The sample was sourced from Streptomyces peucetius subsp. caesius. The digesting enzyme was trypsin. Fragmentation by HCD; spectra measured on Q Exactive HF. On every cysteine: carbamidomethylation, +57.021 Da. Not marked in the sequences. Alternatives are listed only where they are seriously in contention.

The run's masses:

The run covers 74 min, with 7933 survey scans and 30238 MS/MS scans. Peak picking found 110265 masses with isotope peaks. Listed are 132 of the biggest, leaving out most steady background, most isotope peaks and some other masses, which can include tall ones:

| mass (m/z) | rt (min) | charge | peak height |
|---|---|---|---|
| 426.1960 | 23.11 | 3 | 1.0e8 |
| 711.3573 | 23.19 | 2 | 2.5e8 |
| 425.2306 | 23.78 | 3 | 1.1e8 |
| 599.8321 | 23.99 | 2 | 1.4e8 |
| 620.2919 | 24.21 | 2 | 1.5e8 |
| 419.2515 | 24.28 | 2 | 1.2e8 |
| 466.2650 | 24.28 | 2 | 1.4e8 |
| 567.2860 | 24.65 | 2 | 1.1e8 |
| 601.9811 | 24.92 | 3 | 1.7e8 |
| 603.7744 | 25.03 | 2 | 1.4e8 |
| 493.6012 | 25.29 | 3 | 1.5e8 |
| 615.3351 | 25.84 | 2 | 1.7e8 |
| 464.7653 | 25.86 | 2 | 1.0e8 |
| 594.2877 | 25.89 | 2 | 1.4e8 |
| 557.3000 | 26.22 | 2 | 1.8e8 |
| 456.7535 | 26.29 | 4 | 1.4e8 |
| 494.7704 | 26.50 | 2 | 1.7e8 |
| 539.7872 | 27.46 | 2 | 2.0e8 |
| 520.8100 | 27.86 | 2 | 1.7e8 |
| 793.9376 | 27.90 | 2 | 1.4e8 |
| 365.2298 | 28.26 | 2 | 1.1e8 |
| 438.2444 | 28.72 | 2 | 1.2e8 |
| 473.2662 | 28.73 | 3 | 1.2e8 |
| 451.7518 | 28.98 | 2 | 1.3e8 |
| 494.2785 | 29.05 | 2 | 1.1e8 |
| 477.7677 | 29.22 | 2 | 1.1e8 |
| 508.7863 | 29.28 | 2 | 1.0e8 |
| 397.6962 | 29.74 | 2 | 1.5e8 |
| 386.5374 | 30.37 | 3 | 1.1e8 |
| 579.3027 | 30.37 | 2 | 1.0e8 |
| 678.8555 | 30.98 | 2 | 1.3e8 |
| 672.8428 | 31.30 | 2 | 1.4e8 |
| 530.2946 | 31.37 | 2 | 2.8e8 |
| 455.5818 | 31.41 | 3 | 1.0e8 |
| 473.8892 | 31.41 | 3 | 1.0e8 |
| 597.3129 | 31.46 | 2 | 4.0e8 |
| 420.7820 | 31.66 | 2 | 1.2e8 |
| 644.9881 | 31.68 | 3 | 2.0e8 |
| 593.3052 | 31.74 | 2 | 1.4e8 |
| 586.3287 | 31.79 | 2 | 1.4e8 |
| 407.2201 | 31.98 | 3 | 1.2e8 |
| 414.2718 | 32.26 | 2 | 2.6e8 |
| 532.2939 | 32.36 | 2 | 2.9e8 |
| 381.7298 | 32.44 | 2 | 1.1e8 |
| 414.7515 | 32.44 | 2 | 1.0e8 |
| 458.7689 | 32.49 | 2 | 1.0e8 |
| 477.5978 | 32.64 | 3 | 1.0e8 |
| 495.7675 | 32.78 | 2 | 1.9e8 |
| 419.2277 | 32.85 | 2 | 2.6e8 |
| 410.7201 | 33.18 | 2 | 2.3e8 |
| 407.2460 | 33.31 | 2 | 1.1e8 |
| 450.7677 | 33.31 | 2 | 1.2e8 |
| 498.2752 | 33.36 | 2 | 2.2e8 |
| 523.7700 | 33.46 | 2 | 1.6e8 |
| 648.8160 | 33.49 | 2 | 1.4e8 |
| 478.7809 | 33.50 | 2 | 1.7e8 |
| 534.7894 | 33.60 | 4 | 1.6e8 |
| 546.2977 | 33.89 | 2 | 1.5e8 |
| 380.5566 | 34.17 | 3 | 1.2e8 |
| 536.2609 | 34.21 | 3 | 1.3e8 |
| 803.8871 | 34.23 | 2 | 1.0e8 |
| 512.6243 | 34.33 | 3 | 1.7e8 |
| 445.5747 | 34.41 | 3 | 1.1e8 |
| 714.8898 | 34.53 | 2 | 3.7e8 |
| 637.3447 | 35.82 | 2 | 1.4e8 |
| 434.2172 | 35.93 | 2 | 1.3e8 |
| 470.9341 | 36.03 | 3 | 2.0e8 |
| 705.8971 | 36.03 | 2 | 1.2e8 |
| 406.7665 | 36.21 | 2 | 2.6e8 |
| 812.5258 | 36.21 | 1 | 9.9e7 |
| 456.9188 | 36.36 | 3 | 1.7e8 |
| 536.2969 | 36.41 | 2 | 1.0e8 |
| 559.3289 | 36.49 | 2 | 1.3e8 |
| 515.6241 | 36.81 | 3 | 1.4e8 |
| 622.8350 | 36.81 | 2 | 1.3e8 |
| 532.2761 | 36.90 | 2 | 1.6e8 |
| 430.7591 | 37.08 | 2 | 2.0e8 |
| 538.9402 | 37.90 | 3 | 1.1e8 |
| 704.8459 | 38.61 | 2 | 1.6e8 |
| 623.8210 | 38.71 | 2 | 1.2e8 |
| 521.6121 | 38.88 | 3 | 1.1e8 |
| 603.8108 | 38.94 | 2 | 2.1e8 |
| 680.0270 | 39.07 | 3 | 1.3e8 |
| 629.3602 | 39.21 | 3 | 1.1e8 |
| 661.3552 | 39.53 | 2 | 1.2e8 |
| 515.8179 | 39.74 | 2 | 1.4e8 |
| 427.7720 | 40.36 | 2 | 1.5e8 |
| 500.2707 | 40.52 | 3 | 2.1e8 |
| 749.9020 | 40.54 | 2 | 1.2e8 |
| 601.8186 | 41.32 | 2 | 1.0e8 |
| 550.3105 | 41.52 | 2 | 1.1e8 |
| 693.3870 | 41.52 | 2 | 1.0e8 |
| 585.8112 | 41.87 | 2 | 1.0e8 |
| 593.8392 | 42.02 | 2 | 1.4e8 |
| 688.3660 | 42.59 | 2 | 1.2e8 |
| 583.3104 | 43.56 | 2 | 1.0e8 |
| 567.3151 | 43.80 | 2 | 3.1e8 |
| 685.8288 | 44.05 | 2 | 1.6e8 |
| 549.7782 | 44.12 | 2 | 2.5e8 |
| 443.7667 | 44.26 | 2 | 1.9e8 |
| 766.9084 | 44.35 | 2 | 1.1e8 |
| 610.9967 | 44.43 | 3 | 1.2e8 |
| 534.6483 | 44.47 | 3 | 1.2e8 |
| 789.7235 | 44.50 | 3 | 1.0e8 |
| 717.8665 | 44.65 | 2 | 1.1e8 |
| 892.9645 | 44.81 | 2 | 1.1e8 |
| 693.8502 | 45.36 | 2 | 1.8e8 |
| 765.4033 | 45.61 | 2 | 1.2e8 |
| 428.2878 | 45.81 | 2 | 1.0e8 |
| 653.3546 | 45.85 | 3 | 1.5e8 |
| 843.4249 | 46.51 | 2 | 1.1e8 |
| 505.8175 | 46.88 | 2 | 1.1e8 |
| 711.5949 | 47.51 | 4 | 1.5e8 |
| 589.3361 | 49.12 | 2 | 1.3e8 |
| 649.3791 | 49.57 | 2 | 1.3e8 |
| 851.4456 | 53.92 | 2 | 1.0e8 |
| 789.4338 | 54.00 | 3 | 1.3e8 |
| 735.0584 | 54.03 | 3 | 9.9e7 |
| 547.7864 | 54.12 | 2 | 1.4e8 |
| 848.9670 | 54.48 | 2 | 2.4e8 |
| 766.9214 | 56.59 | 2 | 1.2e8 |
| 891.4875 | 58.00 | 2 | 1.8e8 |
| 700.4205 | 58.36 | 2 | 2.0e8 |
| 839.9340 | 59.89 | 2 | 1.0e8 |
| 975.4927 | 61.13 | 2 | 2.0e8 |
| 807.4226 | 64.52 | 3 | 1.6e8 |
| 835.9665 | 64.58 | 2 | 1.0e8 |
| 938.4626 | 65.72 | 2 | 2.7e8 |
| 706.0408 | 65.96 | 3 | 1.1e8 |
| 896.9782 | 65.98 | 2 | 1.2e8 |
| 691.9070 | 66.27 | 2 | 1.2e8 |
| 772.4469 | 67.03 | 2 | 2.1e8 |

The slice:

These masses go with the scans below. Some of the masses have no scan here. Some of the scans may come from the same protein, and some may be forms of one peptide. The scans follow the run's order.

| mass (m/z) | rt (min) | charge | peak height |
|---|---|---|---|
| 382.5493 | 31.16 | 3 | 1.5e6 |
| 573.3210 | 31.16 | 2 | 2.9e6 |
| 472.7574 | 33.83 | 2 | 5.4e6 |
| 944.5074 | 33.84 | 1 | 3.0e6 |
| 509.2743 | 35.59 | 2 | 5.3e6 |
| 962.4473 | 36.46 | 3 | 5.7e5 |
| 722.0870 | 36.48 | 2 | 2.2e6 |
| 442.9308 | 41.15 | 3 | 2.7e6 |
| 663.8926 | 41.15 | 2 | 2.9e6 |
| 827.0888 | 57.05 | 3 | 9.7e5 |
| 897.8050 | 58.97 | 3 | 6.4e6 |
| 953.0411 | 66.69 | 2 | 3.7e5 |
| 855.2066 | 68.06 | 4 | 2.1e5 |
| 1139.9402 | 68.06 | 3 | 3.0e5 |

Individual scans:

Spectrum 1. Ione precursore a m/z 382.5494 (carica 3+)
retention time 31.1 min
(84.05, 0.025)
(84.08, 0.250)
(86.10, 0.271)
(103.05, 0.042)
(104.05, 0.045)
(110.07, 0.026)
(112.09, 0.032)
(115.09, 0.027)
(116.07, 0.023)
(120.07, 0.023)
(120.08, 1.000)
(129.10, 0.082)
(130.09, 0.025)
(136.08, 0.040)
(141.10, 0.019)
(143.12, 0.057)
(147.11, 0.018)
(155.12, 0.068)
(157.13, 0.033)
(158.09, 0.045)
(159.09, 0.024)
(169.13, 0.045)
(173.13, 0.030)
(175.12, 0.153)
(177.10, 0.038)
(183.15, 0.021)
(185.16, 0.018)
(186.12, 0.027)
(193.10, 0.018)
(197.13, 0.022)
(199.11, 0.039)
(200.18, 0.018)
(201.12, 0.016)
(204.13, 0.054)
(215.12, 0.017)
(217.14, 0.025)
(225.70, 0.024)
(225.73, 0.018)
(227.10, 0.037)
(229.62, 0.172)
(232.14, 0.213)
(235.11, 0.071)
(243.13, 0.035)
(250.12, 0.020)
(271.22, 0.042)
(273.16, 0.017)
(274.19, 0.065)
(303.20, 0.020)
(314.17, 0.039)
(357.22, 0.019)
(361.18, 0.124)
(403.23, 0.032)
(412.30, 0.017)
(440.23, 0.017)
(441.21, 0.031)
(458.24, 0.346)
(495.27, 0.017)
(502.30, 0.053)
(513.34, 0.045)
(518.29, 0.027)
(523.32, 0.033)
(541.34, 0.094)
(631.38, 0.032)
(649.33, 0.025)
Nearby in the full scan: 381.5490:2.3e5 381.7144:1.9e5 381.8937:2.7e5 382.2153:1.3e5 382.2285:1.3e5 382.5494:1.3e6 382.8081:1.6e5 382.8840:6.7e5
Peak annotations:
175.12  y1
232.14  y2
361.18  y3
458.24  y4
229.62  y4^2
541.34  b5
158.09  y1-17
215.12  y2-17
440.23  y4-18
441.21  y4-17
523.32  b5-18
200.18  a2
513.34  a5
199.11  int PE-28
227.10  int PE
243.13  int LE
314.17  int LEA
84.05  immonium E-18
84.08  immonium K-17
86.10  immonium L/I
112.09  immonium R-17
120.08  immonium F
Likeliest peptide: KVLEAFPEGR
Conf.: almost certain, 99%
Protein: Phosphoenolpyruvate-protein phosphotransferase (ptsP, A0ABY6I2E0)

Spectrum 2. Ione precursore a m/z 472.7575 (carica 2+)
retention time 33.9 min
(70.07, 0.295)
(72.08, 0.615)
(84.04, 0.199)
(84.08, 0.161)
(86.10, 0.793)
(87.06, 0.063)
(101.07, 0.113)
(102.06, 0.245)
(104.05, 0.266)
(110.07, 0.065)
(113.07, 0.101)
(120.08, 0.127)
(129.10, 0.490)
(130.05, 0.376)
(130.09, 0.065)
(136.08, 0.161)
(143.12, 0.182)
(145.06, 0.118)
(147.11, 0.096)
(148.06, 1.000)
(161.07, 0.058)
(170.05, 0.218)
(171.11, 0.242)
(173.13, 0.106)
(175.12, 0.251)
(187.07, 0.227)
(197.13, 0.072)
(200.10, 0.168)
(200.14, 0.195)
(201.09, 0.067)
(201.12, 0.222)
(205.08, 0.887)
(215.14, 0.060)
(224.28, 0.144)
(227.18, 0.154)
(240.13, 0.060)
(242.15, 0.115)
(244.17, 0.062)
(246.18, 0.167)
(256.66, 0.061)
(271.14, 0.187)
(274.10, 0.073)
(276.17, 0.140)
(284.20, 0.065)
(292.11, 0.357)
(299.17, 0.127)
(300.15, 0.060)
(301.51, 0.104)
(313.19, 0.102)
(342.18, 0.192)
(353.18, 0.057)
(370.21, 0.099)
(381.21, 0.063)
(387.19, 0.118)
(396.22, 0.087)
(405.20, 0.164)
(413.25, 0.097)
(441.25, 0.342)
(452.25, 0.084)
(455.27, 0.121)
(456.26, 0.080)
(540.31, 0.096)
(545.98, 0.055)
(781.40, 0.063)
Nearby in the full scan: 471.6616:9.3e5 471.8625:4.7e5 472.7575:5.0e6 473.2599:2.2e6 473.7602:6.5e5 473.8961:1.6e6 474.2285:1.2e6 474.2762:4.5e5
Peak annotations:
148.06  y1
205.08  y2
292.11  y3
405.20  y4
171.11  b2
242.15  b3
370.21  b4
441.25  b5
540.31  b6
130.05  y1-18
187.07  y2-18
274.10  y3-18
387.19  y4-18
353.18  b4-17
143.12  a2
413.25  a5
145.06  int SG
173.13  int LS-28
200.10  int AQ
201.12  int LS
271.14  int AAQ
284.20  int AVL
299.17  int QAV
342.18  int AAQA
72.08  immonium V
84.04  immonium E-18
86.10  immonium L/I
101.07  immonium Q
102.06  immonium E
Likeliest peptide: VAAQAVLSGE
Conf.: almost certain, 99%
Protein: Phosphoenolpyruvate-protein phosphotransferase (ptsP, A0ABY6I2E0)

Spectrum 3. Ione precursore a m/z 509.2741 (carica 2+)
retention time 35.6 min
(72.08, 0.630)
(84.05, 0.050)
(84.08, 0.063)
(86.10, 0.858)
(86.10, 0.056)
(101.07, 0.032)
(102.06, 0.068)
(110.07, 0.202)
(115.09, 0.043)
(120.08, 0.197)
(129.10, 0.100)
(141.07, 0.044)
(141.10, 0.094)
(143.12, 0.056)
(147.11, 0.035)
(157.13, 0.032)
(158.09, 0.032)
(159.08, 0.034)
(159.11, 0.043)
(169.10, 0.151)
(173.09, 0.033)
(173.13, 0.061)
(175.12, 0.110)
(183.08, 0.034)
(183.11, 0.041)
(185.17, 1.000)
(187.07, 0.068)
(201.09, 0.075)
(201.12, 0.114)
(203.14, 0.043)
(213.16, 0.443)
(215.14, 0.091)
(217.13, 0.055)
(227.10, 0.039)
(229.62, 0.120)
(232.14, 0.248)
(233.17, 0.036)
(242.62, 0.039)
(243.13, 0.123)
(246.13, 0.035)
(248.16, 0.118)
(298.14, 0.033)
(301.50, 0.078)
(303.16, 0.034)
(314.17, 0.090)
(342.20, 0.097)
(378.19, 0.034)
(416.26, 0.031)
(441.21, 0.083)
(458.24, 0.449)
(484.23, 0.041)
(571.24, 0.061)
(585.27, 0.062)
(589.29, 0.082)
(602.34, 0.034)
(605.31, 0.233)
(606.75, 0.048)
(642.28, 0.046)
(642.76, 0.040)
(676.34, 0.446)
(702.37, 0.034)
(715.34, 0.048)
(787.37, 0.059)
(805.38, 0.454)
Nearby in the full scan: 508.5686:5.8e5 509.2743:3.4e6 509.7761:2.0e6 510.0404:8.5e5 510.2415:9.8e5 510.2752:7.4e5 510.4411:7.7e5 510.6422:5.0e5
Against scan 1, this peptide measures about 128.09 Da lighter. Shared peaks include that scan's y1, y2, y4 and y4^2.
Peak annotations:
175.12  y1
232.14  y2
458.24  y4
229.62  y4^2
605.31  y5
303.16  y5^2
676.34  y6
805.38  y7
213.16  b2
342.20  b3
158.09  y1-17
441.21  y4-17
787.37  y7-18
185.17  a2
159.08  int EG-28
173.09  int EA-28
183.08  int EA-18
187.07  int EG
201.09  int EA
215.14  int LE-28
227.10  int PE
243.13  int LE
314.17  int LEA
72.08  immonium V
84.05  immonium E-18
86.10  immonium L/I
102.06  immonium E
120.08  immonium F
Likeliest peptide: VLEAFPEGR
Conf.: almost certain, 99%
Protein: Phosphoenolpyruvate-protein phosphotransferase (ptsP, A0ABY6I2E0)

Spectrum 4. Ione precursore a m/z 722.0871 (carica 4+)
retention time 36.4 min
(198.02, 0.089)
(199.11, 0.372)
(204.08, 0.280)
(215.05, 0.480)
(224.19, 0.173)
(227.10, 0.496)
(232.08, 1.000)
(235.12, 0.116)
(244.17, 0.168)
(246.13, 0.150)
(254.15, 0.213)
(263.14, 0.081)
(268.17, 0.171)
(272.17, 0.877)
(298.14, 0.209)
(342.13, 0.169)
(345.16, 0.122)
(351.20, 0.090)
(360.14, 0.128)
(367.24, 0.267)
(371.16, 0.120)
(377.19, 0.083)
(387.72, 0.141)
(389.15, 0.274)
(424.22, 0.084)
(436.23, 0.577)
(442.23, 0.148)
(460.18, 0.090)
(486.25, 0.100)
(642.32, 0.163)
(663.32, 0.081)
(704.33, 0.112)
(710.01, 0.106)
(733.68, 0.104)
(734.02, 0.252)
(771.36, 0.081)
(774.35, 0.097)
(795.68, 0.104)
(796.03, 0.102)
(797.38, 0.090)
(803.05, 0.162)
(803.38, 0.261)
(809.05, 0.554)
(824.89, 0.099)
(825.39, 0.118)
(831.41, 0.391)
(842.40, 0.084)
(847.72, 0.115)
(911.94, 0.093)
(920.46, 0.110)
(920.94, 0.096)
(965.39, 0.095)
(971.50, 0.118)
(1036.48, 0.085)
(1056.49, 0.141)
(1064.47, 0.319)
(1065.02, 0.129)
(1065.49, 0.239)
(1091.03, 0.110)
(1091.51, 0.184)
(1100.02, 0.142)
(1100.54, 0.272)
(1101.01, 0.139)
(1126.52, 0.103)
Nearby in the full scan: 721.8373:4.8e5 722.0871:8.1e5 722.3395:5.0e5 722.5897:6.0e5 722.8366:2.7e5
Peak annotations:
387.72  y6^2
920.46  y15^2
710.01  y19^3
1100.02  y20^2
733.68  y20^3
809.05  y22^3
232.08  b2
345.16  b3
436.23  y7-18^2
642.32  y10-17^2
911.94  y15-17^2
1091.03  y20-18^2
1091.51  y20-17^2
204.08  a2
298.14  int PEA
342.13  int N(+0.98)PE
389.15  int CLN(+0.98)
734.02  y20^3 M+1
Likeliest peptide: ACLN(+0.98)PEAGGSSPHFASWQPDRETGRR with an M+1 precursor
Conf.: about even, 50%
Other contenders: ACLNPEAGGSSPHFASWQ(+0.98)PDRETGRR with an M+1 precursor (less likely, 5%)

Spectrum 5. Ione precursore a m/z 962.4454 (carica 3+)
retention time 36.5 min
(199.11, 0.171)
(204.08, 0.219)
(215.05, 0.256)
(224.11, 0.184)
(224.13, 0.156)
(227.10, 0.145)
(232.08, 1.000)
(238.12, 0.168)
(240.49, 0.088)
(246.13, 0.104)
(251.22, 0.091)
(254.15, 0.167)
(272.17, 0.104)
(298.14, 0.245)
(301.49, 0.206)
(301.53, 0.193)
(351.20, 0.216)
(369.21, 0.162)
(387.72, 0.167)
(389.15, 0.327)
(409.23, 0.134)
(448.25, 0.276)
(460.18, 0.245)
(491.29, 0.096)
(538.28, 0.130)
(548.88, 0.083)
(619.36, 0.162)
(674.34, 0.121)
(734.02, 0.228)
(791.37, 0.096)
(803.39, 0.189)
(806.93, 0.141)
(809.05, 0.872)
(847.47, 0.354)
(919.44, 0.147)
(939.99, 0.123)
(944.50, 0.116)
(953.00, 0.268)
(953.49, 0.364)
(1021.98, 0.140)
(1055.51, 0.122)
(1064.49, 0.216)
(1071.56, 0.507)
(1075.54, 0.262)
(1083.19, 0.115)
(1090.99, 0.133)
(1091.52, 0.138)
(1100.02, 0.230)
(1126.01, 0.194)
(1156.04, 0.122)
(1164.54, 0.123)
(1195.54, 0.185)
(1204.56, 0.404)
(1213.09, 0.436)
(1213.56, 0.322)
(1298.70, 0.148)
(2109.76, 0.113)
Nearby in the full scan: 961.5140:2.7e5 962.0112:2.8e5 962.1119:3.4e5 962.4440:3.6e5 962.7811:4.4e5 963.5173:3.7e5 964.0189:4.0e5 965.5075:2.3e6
Peak annotations:
387.72  y6^2
803.39  y13^2
1064.49  y19^2
1100.02  y20^2
1164.54  y21^2
1213.09  y22^2
232.08  b2
460.18  b4
1055.51  y19-18^2
1091.52  y20-17^2
1156.04  y21-17^2
1204.56  y22-17^2
204.08  a2
298.14  int PEA
389.15  int CLN(+0.98)
Likeliest peptide: ACLN(+0.98)PEAGGSSPHFASWQPDRETGRR with an M+1 precursor
Conf.: highly likely, 90%

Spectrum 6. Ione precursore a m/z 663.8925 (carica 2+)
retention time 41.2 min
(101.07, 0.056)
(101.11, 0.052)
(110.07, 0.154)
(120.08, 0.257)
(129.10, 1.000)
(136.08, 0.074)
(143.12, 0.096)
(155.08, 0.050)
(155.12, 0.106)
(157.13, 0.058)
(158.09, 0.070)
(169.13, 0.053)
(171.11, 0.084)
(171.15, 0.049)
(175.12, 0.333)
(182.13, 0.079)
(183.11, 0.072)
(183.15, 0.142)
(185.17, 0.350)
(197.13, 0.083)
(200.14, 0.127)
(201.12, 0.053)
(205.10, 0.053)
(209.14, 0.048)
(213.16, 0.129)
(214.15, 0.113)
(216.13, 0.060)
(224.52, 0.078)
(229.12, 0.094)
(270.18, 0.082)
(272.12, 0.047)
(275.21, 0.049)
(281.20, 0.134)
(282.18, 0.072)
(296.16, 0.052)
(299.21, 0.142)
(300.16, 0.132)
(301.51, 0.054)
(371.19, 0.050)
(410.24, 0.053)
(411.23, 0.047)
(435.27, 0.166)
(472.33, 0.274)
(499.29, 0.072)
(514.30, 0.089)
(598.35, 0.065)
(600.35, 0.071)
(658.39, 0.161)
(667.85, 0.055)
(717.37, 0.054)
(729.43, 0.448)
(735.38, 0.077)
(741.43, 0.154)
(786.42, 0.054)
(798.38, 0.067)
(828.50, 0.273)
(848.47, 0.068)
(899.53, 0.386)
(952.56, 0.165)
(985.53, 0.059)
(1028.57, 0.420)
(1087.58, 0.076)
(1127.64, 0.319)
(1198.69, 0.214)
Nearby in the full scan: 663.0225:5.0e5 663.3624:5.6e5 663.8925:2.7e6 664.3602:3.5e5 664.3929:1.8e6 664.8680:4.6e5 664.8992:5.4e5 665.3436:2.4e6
Peak annotations:
175.12  y1
472.33  y4
658.39  y6
729.43  y7
828.50  y8
899.53  y9
1028.57  y10
1127.64  y11
1198.69  y12
200.14  b2
299.21  b3
499.29  b5
598.35  b6
158.09  y1-17
182.13  b2-18
183.11  b2-17
281.20  b3-18
282.18  b3-17
410.24  b4-18
411.23  b4-17
101.11  a1
143.12  int AV-28
171.11  int AV
201.12  int VE-28
229.12  int VE
300.16  int AVE
371.19  int AVEA
Likeliest peptide: KAVEAVAADLIAR
Conf.: almost certain, 99%
Protein: Phosphoenolpyruvate-protein phosphotransferase (ptsP, A0ABY6I2E0)
Probable second peptide in the scan: VIGVDAVGPGHHLGGAEFVR, 3+, precursor 663.03. Ions: b2 213.16, b3 270.18, y7 735.38, y8 848.47, y9 985.53

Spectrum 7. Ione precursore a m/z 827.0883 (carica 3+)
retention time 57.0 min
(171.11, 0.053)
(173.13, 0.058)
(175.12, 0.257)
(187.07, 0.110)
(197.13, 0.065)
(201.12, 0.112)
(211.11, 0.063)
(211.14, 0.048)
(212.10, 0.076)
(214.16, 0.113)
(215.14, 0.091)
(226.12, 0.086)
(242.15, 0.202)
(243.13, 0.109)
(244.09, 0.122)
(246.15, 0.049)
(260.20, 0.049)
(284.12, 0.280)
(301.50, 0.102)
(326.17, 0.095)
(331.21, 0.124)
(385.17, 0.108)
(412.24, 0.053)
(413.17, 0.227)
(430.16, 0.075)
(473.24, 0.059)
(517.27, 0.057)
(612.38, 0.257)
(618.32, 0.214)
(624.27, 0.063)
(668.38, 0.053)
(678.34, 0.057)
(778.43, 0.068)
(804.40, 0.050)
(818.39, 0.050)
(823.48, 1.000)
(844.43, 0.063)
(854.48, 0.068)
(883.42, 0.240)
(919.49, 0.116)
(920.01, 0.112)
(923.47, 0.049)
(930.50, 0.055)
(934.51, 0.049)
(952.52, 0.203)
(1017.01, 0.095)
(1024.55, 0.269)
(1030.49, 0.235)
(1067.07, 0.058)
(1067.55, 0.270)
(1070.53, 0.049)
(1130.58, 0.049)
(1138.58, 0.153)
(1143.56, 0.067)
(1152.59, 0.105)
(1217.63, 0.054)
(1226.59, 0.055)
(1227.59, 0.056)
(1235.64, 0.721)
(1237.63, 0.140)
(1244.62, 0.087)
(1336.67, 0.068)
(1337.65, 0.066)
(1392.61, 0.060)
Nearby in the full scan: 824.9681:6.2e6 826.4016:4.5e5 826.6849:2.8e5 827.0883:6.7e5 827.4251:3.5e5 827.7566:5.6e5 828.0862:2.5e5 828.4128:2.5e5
Peak annotations:
175.12  y1
331.21  y3
612.38  y6
823.48  y8
412.24  y8^2
952.52  y9
1067.55  y10
1138.58  y11
1235.64  y12
618.32  y12^2
1336.67  y13
187.07  b2
244.09  b3
430.16  b5
883.42  b9
1030.49  b10
1143.56  b11
1244.62  b12
934.51  y9-18
1217.63  y12-18
1227.59  b12-17
171.11  int LG
197.13  int LT-18
211.14  int PL
212.10  int PN
215.14  int LT
242.15  int ALG
284.12  int PAD
326.17  int PLD
385.17  int TPAD
413.17  int PADE
473.24  int PLDF
624.27  int PADEPN
Likeliest peptide: DAGADKPLDFLTPADEPNPALGVR
Conf.: almost certain, 99%
Protein: Phosphoenolpyruvate-protein phosphotransferase (ptsP, A0ABY6I2E0)

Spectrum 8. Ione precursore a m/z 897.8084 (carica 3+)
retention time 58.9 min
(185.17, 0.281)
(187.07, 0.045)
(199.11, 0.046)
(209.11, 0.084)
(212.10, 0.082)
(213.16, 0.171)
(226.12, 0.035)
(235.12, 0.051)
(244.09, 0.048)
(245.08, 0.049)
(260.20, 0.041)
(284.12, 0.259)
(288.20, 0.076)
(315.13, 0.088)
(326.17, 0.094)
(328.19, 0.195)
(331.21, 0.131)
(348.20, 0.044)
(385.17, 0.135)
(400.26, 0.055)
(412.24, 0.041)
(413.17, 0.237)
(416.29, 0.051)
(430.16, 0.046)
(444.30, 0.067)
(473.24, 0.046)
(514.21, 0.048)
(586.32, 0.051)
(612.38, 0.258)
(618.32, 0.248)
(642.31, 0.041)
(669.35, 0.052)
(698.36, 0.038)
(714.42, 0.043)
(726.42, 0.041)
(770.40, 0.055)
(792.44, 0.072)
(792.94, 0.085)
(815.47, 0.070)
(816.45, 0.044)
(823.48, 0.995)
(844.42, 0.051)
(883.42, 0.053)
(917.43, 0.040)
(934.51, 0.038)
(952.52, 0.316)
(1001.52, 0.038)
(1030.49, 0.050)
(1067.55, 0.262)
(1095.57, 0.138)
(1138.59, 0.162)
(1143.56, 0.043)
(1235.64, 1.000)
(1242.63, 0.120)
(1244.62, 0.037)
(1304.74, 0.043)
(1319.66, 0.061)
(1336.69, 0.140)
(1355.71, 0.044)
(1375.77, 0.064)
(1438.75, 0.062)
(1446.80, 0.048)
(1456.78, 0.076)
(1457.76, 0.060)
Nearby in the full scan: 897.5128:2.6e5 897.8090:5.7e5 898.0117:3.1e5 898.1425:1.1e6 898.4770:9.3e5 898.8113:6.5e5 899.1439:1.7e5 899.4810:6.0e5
Relative to scan 7, the neutral mass is about 212.16 Da heavier. Recurring here: that scan's y8, y8^2, y9, y10, y11, y12, y12^2 and y13. Shifted by that mass: that scan's b5 to 642.31 (b7 here), b9 to 1095.57 (b11 here), b10 to 1242.63 (b12 here), b11 to 1355.71 (b13 here), b12 to 1456.78 (b14 here).
Peak annotations:
331.21  y3
444.30  y4
612.38  y6
726.42  y7
823.48  y8
412.24  y8^2
952.52  y9
1067.55  y10
1138.59  y11
1235.64  y12
618.32  y12^2
1336.69  y13
213.16  b2
328.19  b3
642.31  b7
770.40  b8
1095.57  b11
1242.63  b12
1355.71  b13
1456.78  b14
934.51  y9-18
1319.66  y13-17
669.35  b13-18^2
1438.75  b14-18
185.17  a2
187.07  int DA
199.11  int TP
212.10  int PN
244.09  int DAG
245.08  int DE
284.12  int PAD
315.13  int DAGA
326.17  int PLD
385.17  int TPAD
413.17  int PADE
473.24  int PLDF
586.32  int PLDFL
Likeliest peptide: VLDAGADKPLDFLTPADEPNPALGVR
Conf.: almost certain, 99%
Protein: Phosphoenolpyruvate-protein phosphotransferase (ptsP, A0ABY6I2E0)

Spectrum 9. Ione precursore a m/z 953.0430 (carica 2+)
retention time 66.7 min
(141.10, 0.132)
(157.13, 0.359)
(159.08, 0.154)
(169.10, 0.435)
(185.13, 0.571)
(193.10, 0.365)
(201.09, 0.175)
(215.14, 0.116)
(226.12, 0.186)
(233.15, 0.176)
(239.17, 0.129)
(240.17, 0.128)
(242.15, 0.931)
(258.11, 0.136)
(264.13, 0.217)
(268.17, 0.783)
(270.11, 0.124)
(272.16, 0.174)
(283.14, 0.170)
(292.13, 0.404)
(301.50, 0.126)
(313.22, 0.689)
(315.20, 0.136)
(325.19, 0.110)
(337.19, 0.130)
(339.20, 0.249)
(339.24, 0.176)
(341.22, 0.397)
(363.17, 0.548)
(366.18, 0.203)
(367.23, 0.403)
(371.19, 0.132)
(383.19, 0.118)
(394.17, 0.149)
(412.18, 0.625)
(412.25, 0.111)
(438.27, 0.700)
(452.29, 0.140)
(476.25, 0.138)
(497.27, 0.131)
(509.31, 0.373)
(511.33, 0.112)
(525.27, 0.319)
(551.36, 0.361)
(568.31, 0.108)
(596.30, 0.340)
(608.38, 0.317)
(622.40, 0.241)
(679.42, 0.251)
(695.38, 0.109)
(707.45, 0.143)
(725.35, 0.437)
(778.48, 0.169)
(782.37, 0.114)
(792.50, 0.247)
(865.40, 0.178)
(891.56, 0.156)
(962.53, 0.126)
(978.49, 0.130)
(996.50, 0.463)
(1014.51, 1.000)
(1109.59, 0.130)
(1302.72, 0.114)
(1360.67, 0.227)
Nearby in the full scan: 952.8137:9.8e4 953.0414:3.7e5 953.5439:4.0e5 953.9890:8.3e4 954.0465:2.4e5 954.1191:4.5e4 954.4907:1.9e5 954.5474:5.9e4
Peak annotations:
233.15  y2
1014.51  y11
185.13  b2
242.15  b3
341.22  b4
438.27  b5
509.31  b6
608.38  b7
707.45  b8
778.48  b9
891.56  b10
215.14  y2-18
272.16  y3-18
996.50  y11-18
1109.59  y12-18
157.13  a2
313.22  a4
226.12  int PGA
258.11  int AGE
268.17  int VPA
283.14  int PGAG
325.19  int GVPA
339.20  int ALPG
367.23  int LGVP
371.19  int AGEL
412.18  int PGAGE
525.27  int PGAGEL
551.36  int PAVVAL
Likeliest peptide: ALGVPAVVALPGAGELAEGTL
Conf.: more likely than not, 70%
Other contenders: ALGVPAVVALPGAGEIAEGTL (less likely, 30%)
The I/L forms fit the peaks equally well.
Protein: Phosphoenolpyruvate-protein phosphotransferase (ptsP, A0ABY6I2E0)

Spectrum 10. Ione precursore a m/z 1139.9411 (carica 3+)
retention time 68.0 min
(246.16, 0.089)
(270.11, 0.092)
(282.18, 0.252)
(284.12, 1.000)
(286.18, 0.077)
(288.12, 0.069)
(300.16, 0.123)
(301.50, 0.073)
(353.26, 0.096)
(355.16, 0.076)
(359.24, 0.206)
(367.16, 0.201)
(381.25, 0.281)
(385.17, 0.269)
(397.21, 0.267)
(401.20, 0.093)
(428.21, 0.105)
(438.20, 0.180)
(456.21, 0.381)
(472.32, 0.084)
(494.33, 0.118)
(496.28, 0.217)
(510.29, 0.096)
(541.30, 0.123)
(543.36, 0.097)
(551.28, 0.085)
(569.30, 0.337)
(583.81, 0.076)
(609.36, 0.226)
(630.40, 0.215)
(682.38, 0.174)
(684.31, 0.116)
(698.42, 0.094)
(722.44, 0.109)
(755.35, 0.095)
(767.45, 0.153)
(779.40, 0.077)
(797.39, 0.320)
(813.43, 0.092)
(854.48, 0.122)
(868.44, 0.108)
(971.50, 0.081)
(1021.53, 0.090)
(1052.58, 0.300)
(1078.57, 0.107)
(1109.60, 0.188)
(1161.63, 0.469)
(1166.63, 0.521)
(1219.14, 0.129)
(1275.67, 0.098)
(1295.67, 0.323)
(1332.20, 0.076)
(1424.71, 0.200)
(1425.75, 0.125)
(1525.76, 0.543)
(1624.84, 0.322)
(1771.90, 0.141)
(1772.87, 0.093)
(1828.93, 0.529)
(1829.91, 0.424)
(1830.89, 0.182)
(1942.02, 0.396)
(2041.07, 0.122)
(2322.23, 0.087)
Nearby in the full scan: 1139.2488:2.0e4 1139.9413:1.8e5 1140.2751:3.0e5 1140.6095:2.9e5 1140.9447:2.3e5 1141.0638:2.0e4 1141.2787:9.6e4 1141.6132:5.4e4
Peak annotations:
246.16  y2
359.24  y3
472.32  y4
543.36  y5
630.40  y6
767.45  y7
854.48  y8
1052.58  y10
1109.60  y11
1166.63  y12
583.81  y12^2
1295.67  y13
1424.71  y14
1525.76  y15
1624.84  y16
1771.90  y17
1828.93  y18
1942.02  y19
971.50  y19^2
2041.07  y20
2322.23  y23
1161.63  y23^2
1219.14  y24^2
1275.67  y25^2
300.16  b3
397.21  b4
684.31  b7
755.35  b8
868.44  b9
270.11  int ADT-18
282.18  int LAP
284.12  int PAD
286.18  int TAL
288.12  int ADT
355.16  int APAD
381.25  int PALV
385.17  int PADT
401.20  int DTAL
456.21  int PADTA
494.33  int PALVL
569.30  int PADTAL
Likeliest peptide: DLAPADTALLDPALVLGFVTEEGGPTSHSAILAR
Conf.: almost certain, 98%
Protein: Phosphoenolpyruvate-protein phosphotransferase (ptsP, A0ABY6I2E0)

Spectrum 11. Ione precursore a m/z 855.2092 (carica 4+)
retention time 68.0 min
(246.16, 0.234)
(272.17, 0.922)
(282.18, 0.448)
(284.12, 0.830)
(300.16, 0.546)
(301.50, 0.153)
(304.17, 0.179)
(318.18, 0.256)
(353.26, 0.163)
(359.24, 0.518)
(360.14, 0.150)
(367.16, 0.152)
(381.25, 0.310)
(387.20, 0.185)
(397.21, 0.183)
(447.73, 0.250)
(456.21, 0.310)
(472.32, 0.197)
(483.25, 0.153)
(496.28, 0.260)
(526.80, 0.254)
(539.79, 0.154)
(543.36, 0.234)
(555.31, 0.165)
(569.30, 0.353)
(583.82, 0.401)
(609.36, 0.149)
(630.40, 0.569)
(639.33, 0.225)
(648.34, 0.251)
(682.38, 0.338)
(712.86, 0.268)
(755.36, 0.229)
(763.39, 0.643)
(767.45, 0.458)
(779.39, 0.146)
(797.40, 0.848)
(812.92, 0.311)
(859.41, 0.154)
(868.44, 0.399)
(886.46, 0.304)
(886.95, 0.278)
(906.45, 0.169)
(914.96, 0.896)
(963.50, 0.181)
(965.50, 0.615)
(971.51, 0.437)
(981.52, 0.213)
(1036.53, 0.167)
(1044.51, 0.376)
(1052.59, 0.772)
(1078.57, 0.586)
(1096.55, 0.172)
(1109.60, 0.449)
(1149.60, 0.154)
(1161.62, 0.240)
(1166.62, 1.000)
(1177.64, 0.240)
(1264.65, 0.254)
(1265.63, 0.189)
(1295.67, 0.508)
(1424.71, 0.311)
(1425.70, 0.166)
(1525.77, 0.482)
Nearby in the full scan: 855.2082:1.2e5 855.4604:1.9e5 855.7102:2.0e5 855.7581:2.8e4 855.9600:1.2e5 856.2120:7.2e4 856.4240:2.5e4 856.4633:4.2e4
The same neutral mass as scan 10, in a different charge state and at about the same time. Recurring here: scan 10's y11, y12, y12^2, y13, y14, y15, y19^2 and y23^2.
Peak annotations:
246.16  y2
359.24  y3
472.32  y4
543.36  y5
630.40  y6
767.45  y7
1052.59  y10
526.80  y10^2
1109.60  y11
555.31  y11^2
1166.62  y12
583.82  y12^2
1295.67  y13
648.34  y13^2
1424.71  y14
712.86  y14^2
1525.77  y15
763.39  y15^2
812.92  y16^2
886.46  y17^2
914.96  y18^2
971.51  y19^2
1161.62  y23^2
300.16  b3
397.21  b4
755.36  b8
868.44  b9
981.52  b10
1096.55  b11
1264.65  b13
1149.60  y12-17
639.33  y13-18^2
906.45  y18-17^2
963.50  b10-18
282.18  int LAP
284.12  int PAD
304.17  int GFV
318.18  int LGF
360.14  int TEE
381.25  int PALV
456.21  int PADTA
569.30  int PADTAL
Likeliest peptide: DLAPADTALLDPALVLGFVTEEGGPTSHSAILAR
Conf.: almost certain, 99%
Protein: Phosphoenolpyruvate-protein phosphotransferase (ptsP, A0ABY6I2E0)

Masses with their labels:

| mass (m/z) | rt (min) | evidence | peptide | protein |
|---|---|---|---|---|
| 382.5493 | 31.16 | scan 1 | KVLEAFPEGR | ptsP |
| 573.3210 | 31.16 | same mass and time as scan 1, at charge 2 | KVLEAFPEGR | ptsP |
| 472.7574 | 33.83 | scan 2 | VAAQAVLSGE | ptsP |
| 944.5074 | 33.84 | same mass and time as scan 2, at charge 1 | VAAQAVLSGE | ptsP |
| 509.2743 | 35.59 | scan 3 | VLEAFPEGR | ptsP |
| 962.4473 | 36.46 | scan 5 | ACLN(+0.98)PEAGGSSPHFASWQPDRETGRR with an M+1 precursor | - |
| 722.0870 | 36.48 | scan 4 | ACLN(+0.98)PEAGGSSPHFASWQPDRETGRR with an M+1 precursor (only a guess) | - |
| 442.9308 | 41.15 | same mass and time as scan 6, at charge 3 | KAVEAVAADLIAR | ptsP |
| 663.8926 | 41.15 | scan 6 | KAVEAVAADLIAR | ptsP |
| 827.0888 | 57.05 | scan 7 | DAGADKPLDFLTPADEPNPALGVR | ptsP |
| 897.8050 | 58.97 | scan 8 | VLDAGADKPLDFLTPADEPNPALGVR | ptsP |
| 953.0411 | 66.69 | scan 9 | ALGVPAVVALPGAGELAEGTL (I or L uncertain) | ptsP |
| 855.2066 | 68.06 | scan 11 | DLAPADTALLDPALVLGFVTEEGGPTSHSAILAR | ptsP |
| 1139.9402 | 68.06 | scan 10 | DLAPADTALLDPALVLGFVTEEGGPTSHSAILAR | ptsP |

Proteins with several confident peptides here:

- Scans 1, 2, 3, 6, 7, 8, 9, 10 and 11: 8 peptides of Phosphoenolpyruvate-protein phosphotransferase (ptsP, A0ABY6I2E0). These scans cover residues 48-60, 159-213, 312-321, 326-351 and 547-556 of its 556 residues.